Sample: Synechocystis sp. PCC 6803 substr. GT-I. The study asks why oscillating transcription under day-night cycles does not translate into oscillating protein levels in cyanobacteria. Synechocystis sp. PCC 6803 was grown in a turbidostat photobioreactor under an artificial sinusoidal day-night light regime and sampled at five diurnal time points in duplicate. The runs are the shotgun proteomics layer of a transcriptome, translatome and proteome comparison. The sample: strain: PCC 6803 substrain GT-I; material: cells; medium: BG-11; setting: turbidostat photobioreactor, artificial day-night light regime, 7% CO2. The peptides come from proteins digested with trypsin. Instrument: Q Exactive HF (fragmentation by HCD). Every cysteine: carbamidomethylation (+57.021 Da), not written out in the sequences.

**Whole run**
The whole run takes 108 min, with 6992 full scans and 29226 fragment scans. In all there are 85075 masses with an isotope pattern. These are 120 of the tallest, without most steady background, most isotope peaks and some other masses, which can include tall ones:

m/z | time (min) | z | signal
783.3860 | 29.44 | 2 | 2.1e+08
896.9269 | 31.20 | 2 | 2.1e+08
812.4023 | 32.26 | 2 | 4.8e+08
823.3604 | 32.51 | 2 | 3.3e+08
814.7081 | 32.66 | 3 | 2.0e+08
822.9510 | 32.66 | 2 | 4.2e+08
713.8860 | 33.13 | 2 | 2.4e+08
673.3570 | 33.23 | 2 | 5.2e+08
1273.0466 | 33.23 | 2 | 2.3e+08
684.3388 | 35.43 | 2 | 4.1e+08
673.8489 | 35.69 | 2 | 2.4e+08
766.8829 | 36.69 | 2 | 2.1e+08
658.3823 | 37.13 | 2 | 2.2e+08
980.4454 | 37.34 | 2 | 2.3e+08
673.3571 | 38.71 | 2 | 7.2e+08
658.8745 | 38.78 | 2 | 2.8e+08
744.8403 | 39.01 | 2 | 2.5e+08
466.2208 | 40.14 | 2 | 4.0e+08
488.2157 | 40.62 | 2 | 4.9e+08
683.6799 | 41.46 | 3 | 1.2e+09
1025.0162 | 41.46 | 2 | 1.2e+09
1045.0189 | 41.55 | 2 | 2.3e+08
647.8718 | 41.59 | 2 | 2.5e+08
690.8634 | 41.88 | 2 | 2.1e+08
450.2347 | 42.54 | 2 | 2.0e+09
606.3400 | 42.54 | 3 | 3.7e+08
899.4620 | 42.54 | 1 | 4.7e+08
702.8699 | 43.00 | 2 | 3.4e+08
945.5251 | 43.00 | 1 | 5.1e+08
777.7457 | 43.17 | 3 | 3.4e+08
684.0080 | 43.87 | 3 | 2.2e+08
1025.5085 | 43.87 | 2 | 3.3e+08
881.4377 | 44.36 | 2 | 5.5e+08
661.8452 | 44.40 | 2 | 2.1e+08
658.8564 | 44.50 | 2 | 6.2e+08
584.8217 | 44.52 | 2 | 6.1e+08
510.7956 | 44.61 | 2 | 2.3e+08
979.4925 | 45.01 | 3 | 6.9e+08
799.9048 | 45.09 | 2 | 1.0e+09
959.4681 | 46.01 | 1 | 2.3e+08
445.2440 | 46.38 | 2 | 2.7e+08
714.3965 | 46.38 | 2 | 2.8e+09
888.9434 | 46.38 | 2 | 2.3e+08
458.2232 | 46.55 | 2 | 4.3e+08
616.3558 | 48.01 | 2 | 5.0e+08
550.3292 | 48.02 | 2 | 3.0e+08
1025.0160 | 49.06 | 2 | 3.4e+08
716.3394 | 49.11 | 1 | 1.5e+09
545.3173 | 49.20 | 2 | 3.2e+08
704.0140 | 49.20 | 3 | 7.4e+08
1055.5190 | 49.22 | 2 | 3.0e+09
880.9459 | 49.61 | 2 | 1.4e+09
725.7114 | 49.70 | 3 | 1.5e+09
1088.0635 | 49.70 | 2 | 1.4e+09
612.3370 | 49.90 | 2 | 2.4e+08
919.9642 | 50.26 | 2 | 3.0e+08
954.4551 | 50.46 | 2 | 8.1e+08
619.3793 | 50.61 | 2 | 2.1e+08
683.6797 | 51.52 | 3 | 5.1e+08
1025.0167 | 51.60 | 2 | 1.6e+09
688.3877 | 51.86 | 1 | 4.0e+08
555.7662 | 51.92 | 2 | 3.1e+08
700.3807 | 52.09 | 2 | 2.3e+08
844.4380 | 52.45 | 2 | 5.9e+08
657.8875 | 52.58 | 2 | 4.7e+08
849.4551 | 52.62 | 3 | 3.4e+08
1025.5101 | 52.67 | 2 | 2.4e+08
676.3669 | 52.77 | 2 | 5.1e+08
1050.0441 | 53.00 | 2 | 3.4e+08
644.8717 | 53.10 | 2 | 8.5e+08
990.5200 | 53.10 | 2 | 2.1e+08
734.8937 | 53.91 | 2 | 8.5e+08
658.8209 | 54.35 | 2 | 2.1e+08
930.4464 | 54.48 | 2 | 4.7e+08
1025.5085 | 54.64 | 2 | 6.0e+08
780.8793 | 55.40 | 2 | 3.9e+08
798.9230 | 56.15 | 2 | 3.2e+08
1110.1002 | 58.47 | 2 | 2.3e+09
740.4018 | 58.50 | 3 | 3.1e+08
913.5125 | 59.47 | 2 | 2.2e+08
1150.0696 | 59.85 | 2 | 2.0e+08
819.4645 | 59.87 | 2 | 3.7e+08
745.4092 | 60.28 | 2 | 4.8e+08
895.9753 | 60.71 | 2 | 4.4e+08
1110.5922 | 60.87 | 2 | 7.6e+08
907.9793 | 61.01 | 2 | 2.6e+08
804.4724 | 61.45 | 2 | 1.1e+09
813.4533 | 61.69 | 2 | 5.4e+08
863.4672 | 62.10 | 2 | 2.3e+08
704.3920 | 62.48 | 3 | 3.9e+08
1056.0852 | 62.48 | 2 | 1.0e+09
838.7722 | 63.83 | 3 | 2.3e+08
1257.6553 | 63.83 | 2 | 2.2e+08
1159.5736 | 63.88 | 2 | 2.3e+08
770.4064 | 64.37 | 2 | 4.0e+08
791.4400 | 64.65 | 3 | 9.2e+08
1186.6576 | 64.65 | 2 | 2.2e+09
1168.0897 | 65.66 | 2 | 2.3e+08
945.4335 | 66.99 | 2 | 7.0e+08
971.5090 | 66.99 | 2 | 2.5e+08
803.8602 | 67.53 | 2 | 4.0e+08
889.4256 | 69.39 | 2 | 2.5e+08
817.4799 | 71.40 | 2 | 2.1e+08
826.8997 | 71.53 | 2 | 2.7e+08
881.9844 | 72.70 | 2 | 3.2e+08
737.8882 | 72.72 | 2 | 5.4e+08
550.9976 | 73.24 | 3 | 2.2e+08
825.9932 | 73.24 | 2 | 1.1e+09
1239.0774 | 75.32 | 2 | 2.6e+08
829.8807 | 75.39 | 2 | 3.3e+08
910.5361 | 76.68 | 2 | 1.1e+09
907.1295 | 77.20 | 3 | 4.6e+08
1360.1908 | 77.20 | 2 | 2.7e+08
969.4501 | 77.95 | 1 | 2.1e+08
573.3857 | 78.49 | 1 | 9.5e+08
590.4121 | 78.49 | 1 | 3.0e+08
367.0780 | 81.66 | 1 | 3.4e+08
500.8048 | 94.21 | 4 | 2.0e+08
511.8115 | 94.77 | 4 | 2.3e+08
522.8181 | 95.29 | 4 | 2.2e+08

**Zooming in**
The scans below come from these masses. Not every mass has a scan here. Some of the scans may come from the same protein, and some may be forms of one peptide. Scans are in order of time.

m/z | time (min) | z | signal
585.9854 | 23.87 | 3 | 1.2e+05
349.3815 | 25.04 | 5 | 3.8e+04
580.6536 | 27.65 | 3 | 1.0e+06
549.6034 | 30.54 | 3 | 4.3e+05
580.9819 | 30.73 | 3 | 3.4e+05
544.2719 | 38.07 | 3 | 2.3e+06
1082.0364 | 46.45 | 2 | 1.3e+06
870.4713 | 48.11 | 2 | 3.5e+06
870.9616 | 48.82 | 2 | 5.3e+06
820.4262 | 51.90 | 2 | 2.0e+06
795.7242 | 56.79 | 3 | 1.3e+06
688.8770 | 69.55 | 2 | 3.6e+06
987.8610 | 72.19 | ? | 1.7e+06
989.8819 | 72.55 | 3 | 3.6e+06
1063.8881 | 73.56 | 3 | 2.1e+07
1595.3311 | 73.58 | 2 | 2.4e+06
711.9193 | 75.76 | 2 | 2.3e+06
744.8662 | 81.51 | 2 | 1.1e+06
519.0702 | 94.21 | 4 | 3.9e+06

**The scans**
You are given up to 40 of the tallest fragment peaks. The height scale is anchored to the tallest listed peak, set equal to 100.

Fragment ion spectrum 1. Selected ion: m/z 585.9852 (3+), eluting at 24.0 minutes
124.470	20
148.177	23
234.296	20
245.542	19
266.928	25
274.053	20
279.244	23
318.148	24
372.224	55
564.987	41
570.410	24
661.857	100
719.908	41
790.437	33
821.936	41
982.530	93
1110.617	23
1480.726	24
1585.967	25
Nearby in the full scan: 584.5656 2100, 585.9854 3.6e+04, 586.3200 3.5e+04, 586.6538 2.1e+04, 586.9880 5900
Candidate: LGM(ox)VQTKPNLSQAPQK [0.90]
Peak labels: 318.148: b3, 372.224: y3, 661.857: y12-NH3++, 719.908: y13++, 821.936: y15++, 982.530: y9, 1110.617: y10

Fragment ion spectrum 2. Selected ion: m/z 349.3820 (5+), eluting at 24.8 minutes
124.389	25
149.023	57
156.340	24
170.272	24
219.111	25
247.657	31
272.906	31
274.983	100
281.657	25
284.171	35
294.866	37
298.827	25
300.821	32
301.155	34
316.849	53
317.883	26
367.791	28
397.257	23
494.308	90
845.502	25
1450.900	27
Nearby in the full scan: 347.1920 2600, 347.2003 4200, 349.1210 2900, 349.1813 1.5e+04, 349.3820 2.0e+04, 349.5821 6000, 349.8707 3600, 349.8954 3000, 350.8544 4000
Candidate: AFHLHNQPDTSPLHK picked at isotope +1 [0.90]
Peak labels: 219.111: b2, 247.657: y4++, 284.171: y2, 298.827: y8+++, 397.257: y3, 494.308: y4

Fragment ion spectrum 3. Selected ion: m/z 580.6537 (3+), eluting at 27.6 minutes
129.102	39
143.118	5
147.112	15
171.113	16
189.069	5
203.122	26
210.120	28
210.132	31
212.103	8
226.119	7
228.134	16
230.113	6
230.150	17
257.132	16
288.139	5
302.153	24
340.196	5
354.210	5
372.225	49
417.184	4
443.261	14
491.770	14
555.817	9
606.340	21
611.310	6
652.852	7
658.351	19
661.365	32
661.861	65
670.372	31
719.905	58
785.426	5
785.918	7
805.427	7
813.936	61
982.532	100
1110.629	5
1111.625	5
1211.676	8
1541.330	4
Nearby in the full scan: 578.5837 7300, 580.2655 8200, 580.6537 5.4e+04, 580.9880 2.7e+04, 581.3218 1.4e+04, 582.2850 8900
Relative to scan 1, the neutral mass is about 15.99 Da lighter. The peaks in common include that scan's y3, y9, y10 and y13++. Moved by the same mass, divided by the ion's charge: scan 1's b3 to 302.153, y15++ to 813.936.
Candidate: LGMVQTKPNLSQAPQK [0.99]
Peak labels: 129.102: y1-H2O, 143.118: a2, 147.112: y1, 171.113: b2, 189.069: internal GM, 212.103: internal PN, 226.119: internal PQ, 228.134: internal VQ, 230.113: internal QT, 230.150: internal TK, 288.139: internal GMV, 302.153: b3, 340.196: internal KPN, 372.225: y3, 443.261: y4, 491.770: y9++, 555.817: y10++, 606.340: y11++, 658.351: y6, 661.365: y12-H2O++, 661.861: y12-NH3++, 670.372: y12++, 719.905: y13++, 785.426: y14++, 805.427: y15-NH3++, 813.936: y15++, 982.532: y9, 1110.629: y10, 1111.625: y10 13C, 1211.676: y11

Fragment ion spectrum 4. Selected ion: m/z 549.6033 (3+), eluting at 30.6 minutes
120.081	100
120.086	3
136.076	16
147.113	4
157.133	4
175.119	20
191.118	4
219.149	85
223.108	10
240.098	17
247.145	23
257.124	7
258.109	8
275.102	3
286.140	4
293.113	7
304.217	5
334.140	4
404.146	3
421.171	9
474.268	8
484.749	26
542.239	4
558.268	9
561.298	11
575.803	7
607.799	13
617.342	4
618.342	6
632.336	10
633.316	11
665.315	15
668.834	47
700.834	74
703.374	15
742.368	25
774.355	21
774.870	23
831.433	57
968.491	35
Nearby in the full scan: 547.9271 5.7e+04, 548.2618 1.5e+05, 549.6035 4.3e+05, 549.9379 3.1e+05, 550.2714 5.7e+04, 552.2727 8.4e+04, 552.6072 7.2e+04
Candidate: VFADVM(ox)HGAAASGLER [0.99]
Peak labels: 120.081: immonium F, 175.119: y1, 219.149: a2, 247.145: b2, 286.140: internal ADV, 334.140: internal FAD, 474.268: y4, 484.749: y10++, 558.268: y11++, 561.298: y5, 575.803: y12-CH4SO++, 607.799: y12++, 632.336: y6, 633.316: y13-CH4SO++, 665.315: y13++, 668.834: y14-CH4SO++, 700.834: y14++, 703.374: y7, 831.433: y9, 968.491: y10

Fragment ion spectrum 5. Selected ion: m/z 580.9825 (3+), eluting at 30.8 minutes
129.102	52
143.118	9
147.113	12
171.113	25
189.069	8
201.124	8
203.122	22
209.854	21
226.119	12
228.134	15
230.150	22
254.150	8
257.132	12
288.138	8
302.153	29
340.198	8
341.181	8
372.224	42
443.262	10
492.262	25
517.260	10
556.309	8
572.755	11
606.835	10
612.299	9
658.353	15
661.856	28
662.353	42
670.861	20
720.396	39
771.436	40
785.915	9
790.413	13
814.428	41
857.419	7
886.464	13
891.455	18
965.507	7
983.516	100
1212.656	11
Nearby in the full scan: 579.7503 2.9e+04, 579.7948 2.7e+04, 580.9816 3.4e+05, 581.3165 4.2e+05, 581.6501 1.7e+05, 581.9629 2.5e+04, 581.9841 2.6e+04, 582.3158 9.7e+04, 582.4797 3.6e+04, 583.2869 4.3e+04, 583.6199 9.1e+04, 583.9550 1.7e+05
Relative to scan 3, this peptide measures about 0.99 Da heavier. Shared peaks include that scan's b2, b3, y1, y3, y4 and y6. Shifted by that mass, divided by the ion's charge: scan 3's y9 to 983.516, y9++ to 492.262, y10++ to 556.309, y11 to 1212.656, y11++ to 606.835.
Candidate: LGMVQTKPN(deam)LSQAPQK [0.99]
Peak labels: 129.102: y1-H2O, 143.118: a2, 147.113: y1, 171.113: b2, 189.069: internal GM, 201.124: internal LS, 226.119: internal PQ, 228.134: internal VQ, 230.150: internal TK, 288.138: internal GMV, 302.153: b3, 341.181: internal KPN(deam), 372.224: y3, 443.262: y4, 492.262: y9++, 556.309: y10++, 606.835: y11++, 612.299: internal PN(deam)LSQA, 658.353: y6, 661.856: y12-H2O++, 662.353: y12-NH3++, 670.861: y12++, 720.396: y13++, 771.436: y7, 785.915: y14++, 814.428: y15++, 886.464: y8, 965.507: y9-H2O, 983.516: y9, 1212.656: y11

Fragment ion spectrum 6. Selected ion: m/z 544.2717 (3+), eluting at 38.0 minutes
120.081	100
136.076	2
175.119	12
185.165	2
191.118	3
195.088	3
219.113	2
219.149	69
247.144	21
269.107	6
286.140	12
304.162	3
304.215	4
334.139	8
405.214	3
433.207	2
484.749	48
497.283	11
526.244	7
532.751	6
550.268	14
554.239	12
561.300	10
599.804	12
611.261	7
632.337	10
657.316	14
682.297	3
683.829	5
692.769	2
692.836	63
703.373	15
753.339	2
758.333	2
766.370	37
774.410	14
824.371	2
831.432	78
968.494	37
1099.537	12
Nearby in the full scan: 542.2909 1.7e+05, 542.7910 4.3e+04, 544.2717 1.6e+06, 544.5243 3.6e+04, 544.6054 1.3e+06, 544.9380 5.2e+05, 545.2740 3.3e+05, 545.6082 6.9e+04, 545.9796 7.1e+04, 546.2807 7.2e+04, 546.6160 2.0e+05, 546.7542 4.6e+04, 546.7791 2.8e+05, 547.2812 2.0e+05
Compared with scan 4, this peptide measures about 15.99 Da lighter. Recurring here: that scan's b2, y1, y5, y6, y7, y9, y10 and y10++. Moved by the same mass, divided by the ion's charge: that scan's y11++ to 550.268, y12++ to 599.804, y13++ to 657.316, y14++ to 692.836.
Candidate: VFADVMHGAAASGLER [0.99]
Peak labels: 120.081: immonium F, 175.119: y1, 191.118: internal FA-CO, 195.088: internal HG, 219.113: internal FA, 219.149: a2, 247.144: b2, 269.107: internal MH, 286.140: internal ADV, 304.162: y2, 334.139: internal FAD, 405.214: a4, 433.207: b4, 484.749: y10++, 550.268: y11++, 561.300: y5, 599.804: y12++, 632.337: y6, 657.316: y13++, 683.829: y14-H2O++, 692.836: y14++, 703.373: y7, 766.370: y15++, 774.410: y8, 831.432: y9, 968.494: y10, 1099.537: y11

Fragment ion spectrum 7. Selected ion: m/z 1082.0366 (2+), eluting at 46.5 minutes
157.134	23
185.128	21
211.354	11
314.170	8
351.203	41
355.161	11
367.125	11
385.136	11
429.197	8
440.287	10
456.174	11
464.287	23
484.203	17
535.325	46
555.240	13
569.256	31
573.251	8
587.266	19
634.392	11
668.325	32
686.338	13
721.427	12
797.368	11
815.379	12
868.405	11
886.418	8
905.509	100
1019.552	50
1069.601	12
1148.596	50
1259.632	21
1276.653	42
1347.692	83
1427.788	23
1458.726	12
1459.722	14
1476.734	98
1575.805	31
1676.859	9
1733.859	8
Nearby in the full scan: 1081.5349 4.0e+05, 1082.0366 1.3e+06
Candidate: ALEN(deam)GTVEAQENPSSVALGFK picked at isotope +1 [0.90]
Peak labels: 157.134: a2, 185.128: b2, 314.170: b3, 351.203: y3, 429.197: b4, 464.287: y4, 535.325: y5, 569.256: b6-H2O, 587.266: b6, 634.392: y6, 668.325: b7-H2O, 686.338: b7, 721.427: y7, 797.368: b8-H2O, 815.379: b8, 868.405: b9-H2O, 886.418: b9, 905.509: y9, 1019.552: y10, 1148.596: y11, 1259.632: y12-NH3, 1276.653: y12, 1347.692: y13, 1458.726: y14-H2O, 1459.722: y14-H2O 13C, 1476.734: y14, 1575.805: y15, 1676.859: y16, 1733.859: y17

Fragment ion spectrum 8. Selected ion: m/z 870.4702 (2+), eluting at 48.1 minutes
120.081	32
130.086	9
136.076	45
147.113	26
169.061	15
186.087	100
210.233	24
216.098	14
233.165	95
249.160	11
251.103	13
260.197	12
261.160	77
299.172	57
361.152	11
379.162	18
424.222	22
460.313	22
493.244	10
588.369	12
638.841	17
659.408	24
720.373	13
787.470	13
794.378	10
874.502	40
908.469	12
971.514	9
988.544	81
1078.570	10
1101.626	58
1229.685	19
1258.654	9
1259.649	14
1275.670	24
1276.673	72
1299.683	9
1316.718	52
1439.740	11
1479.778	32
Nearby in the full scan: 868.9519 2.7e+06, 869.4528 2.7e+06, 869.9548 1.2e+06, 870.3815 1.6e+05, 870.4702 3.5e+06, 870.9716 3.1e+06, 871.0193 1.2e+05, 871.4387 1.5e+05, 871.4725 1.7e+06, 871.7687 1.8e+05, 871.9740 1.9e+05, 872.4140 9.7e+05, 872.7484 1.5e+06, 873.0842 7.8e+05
Candidate: FIYSQLNSQAQSLIK [0.99]
Peak labels: 120.081: immonium F, 130.086: y1-NH3, 136.076: immonium Y, 147.113: y1, 216.098: internal SQ, 233.165: a2, 251.103: internal YS, 260.197: y2, 261.160: b2, 361.152: internal YSQ-H2O, 379.162: internal YSQ, 424.222: b3, 460.313: y4, 493.244: b4-H2O, 588.369: y5, 659.408: y6, 787.470: y7, 874.502: y8, 971.514: y9-NH3, 988.544: y9, 1101.626: y10, 1229.685: y11, 1299.683: y12-NH3, 1316.718: y12, 1479.778: y13

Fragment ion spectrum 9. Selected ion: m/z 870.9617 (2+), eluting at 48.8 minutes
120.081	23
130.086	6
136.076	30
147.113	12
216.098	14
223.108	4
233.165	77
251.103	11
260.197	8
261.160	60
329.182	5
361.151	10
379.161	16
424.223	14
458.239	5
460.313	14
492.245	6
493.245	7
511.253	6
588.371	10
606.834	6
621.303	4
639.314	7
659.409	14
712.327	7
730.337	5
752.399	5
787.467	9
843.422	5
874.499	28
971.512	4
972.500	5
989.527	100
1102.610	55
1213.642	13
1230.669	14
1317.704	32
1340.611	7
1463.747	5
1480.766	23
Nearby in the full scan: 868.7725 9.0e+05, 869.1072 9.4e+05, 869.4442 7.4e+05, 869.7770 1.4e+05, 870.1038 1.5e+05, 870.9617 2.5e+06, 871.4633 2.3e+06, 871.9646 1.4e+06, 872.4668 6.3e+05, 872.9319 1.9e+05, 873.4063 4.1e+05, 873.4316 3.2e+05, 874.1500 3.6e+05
Against scan 8, this peptide measures about 0.98 Da heavier. The peaks in common include that scan's b3, y1, y2, y4, y5, y6, y7 and y8. Moved by the same mass: scan 8's y9 to 989.527, y10 to 1102.610, y11 to 1230.669, y12 to 1317.704, y13 to 1480.766.
Candidate: FIYSQLN(deam)SQAQSLIK [0.99]
Peak labels: 120.081: immonium F, 130.086: y1-NH3, 136.076: immonium Y, 147.113: y1, 216.098: internal SQ, 223.108: internal YS-CO, 233.165: a2, 251.103: internal YS, 260.197: y2, 261.160: b2, 329.182: internal SQL, 361.151: internal YSQ-H2O, 379.161: internal YSQ, 424.223: b3, 460.313: y4, 492.245: internal IYSQ, 493.245: b4-H2O, 511.253: b4, 588.371: y5, 606.834: y11-H2O++, 621.303: b5-H2O, 639.314: b5, 659.409: y6, 752.399: b6, 787.467: y7, 874.499: y8, 971.512: y9-H2O, 972.500: y9-NH3, 989.527: y9, 1102.610: y10, 1213.642: y11-NH3, 1230.669: y11, 1317.704: y12, 1463.747: y13-NH3, 1480.766: y13

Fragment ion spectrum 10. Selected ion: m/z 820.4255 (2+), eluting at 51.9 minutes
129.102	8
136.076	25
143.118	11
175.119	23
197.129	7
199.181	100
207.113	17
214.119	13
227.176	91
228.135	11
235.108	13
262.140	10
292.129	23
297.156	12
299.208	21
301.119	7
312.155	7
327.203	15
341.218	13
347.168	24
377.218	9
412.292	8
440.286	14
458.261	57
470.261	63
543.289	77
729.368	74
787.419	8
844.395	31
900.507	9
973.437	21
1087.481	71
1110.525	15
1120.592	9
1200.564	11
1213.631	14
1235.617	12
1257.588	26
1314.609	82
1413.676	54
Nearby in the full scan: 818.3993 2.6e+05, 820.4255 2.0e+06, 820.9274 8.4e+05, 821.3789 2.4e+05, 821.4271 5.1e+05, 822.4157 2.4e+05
Candidate: LIVGGINEDWPVGDR [0.99]
Peak labels: 175.119: y1, 197.129: internal PV, 199.181: a2, 214.119: internal VGG, 227.176: b2, 228.135: internal IN, 327.203: internal IVGG, 347.168: y3, 412.292: a5, 440.286: b5, 543.289: y5, 729.368: y6, 844.395: y7, 973.437: y8, 1087.481: y9, 1200.564: y10, 1257.588: y11, 1314.609: y12, 1413.676: y13

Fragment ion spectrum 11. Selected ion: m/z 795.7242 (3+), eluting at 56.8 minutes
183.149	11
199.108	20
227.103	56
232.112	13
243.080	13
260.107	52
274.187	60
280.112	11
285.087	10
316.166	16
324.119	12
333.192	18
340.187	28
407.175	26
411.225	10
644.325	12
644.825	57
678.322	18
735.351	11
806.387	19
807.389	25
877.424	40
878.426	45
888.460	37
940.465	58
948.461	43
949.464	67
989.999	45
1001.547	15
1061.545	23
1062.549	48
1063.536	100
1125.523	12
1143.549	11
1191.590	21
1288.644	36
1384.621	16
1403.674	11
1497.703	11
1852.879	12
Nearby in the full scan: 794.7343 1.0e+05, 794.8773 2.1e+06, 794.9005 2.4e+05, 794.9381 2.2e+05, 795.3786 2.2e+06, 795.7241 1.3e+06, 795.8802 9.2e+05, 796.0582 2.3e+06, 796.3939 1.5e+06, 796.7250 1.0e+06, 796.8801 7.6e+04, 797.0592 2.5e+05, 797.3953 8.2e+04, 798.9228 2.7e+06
Candidate: VCFVSEYDRIDLPLASMDVR [0.90]
Peak labels: 232.112: a2, 260.107: b2, 274.187: y2, 407.175: b3, 678.322: y6, 888.460: y8, 940.465: y16++, 989.999: y17++, 1001.547: y9, 1063.536: y18++, 1143.549: y19++, 1384.621: b11, 1497.703: b12

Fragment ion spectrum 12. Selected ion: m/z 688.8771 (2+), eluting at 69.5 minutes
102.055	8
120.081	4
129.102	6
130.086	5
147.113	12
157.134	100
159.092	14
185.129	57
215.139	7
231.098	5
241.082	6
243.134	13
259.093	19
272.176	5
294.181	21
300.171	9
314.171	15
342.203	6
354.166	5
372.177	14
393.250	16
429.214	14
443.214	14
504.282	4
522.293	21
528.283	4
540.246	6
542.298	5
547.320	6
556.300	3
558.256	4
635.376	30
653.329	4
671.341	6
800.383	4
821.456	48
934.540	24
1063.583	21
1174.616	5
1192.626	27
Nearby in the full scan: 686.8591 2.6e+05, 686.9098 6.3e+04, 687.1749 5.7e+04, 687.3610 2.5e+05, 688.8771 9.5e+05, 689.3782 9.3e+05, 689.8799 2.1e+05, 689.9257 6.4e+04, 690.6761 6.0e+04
Candidate: ALEELWLEVFK [0.99]
Peak labels: 102.055: immonium E, 120.081: immonium F, 129.102: y1-H2O, 130.086: y1-NH3, 147.113: y1, 157.134: a2, 159.092: immonium W, 185.129: b2, 215.139: internal LE-CO, 231.098: internal EE-CO, 241.082: internal EE-H2O, 243.134: internal LE, 259.093: internal EE, 272.176: internal LW-CO, 294.181: y2, 300.171: internal LW, 314.171: b3, 342.203: internal LEV, 354.166: internal LEE-H2O, 372.177: internal LEE, 393.250: y3, 429.214: internal ELW, 443.214: b4, 504.282: y4-H2O, 522.293: y4, 528.283: internal WLEV, 542.298: internal ELWL, 556.300: b5, 558.256: internal EELW, 635.376: y5, 821.456: y6, 934.540: y7, 1063.583: y8, 1174.616: y9-H2O, 1192.626: y9

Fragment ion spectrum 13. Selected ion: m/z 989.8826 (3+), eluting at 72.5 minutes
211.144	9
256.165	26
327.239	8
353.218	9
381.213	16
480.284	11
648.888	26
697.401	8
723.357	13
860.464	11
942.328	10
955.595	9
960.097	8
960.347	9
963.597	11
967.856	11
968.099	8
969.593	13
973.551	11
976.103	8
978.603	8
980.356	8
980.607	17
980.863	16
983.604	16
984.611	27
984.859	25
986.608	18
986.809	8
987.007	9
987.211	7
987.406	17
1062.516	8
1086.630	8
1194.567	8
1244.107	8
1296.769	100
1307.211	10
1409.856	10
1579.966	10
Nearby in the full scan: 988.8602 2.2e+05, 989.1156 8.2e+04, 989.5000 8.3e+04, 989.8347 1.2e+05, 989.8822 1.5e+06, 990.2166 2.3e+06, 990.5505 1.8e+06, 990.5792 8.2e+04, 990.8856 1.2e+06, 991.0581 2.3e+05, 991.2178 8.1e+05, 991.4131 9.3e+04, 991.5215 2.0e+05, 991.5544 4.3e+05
Candidate: IAAVDGQGNFLSSQGLIPILIYHLATQK [0.90]
Peak labels: 256.165: b3, 648.888: y11++, 697.401: y6, 860.464: y7, 973.551: y8, 1086.630: y9, 1296.769: y11, 1307.211: y24++, 1409.856: y12, 1579.966: y14

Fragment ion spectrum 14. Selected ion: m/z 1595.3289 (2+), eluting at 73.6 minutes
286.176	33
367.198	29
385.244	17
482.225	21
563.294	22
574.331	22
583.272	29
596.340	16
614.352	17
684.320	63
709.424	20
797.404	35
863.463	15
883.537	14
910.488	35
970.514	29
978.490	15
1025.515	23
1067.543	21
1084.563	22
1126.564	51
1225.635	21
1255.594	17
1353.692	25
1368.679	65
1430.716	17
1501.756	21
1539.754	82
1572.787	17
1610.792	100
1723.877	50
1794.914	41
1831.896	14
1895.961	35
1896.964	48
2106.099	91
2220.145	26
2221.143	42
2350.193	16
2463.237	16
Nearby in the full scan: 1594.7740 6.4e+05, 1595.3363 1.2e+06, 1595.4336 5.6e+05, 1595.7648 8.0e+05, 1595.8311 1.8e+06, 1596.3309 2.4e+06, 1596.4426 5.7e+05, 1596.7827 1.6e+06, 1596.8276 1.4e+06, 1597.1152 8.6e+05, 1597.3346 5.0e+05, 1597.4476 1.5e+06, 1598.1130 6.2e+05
Candidate: TALVQTLNENPLTAIAGEQVTDLLTTDGYK [0.99]
Peak labels: 286.176: b3, 367.198: y3, 385.244: b4, 482.225: y4, 583.272: y5, 596.340: b6-H2O, 614.352: b6, 684.320: y6, 709.424: b7-H2O, 797.404: y7, 910.488: y8, 970.514: b9, 1025.515: y9, 1067.543: b10-NH3, 1084.563: b10, 1126.564: y10, 1225.635: y11, 1353.692: y12, 1539.754: y14, 1610.792: y15, 1723.877: y16, 1794.914: y17, 1895.961: y18, 1896.964: y18 13C, 2106.099: y20, 2220.145: y21, 2221.143: y21 13C, 2463.237: y23

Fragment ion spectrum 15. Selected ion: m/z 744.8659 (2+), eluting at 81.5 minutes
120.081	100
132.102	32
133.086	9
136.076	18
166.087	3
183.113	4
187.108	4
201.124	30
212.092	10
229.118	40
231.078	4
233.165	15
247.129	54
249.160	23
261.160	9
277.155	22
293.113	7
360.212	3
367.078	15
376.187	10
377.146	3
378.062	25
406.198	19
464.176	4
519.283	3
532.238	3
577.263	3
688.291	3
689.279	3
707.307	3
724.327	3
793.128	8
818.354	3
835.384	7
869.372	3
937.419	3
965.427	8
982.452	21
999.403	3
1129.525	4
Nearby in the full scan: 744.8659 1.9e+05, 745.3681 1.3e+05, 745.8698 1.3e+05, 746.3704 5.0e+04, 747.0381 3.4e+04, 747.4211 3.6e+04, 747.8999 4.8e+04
Candidate: IYELSDNFFLDL [0.99]
Peak labels: 120.081: immonium F, 132.102: y1, 136.076: immonium Y, 183.113: internal LS-H2O, 201.124: internal LS, 229.118: y2-H2O, 233.165: internal FL-CO, 247.129: y2, 249.160: a2, 261.160: internal FL, 277.155: b2, 293.113: internal YE, 360.212: y3, 376.187: internal FLD, 377.146: internal DNF, 406.198: b3, 464.176: internal SDNF, 519.283: b4, 818.354: b7-NH3, 835.384: b7, 965.427: b8-NH3, 982.452: b8, 1129.525: b9

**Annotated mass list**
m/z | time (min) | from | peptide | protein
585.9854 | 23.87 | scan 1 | LGM(ox)VQTKPNLSQAPQK | dctP
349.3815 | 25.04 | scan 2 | AFHLHNQPDTSPLHK picked at isotope +1 | dctP
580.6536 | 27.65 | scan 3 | LGMVQTKPNLSQAPQK | dctP
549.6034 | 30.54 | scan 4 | VFADVM(ox)HGAAASGLER | Slr1334 protein (P74027)
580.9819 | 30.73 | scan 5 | LGMVQTKPN(deam)LSQAPQK | dctP
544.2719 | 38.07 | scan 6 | VFADVMHGAAASGLER | Slr1334 protein (P74027)
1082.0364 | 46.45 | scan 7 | ALEN(deam)GTVEAQENPSSVALGFK picked at isotope +1 | dctP
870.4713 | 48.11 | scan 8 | FIYSQLNSQAQSLIK | dctP
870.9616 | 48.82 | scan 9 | FIYSQLN(deam)SQAQSLIK | dctP
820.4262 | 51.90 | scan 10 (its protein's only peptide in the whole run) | LIVGGINEDWPVGDR | Slr1195 protein (P73343) (rests on one peptide)
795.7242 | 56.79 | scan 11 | VCFVSEYDRIDLPLASMDVR | Slr1334 protein (P74027)
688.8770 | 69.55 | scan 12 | ALEELWLEVFK | dctP
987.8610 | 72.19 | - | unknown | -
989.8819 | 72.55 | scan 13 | IAAVDGQGNFLSSQGLIPILIYHLATQK | Slr1334 protein (P74027)
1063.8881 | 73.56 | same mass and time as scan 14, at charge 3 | TALVQTLNENPLTAIAGEQVTDLLTTDGYK | Slr1334 protein (P74027)
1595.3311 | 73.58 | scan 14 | TALVQTLNENPLTAIAGEQVTDLLTTDGYK | Slr1334 protein (P74027)
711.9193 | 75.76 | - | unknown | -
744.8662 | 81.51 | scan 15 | IYELSDNFFLDL | Activator of photopigment and puc expression (P74295)
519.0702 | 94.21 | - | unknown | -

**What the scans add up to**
- Scans 1, 2, 3, 5, 7, 8, 9 and 12: 5 peptides of C4-dicarboxylase binding protein (dctP, P73589). These scans cover residues 56-81, 233-253, 321-336 and 343-357 of its 369 residues.
- Scans 4, 6, 11, 13 and 14: 4 peptides of Slr1334 protein (slr1334, P74027). These scans cover residues 187-202, 262-289 and 385-434 of its 490 residues.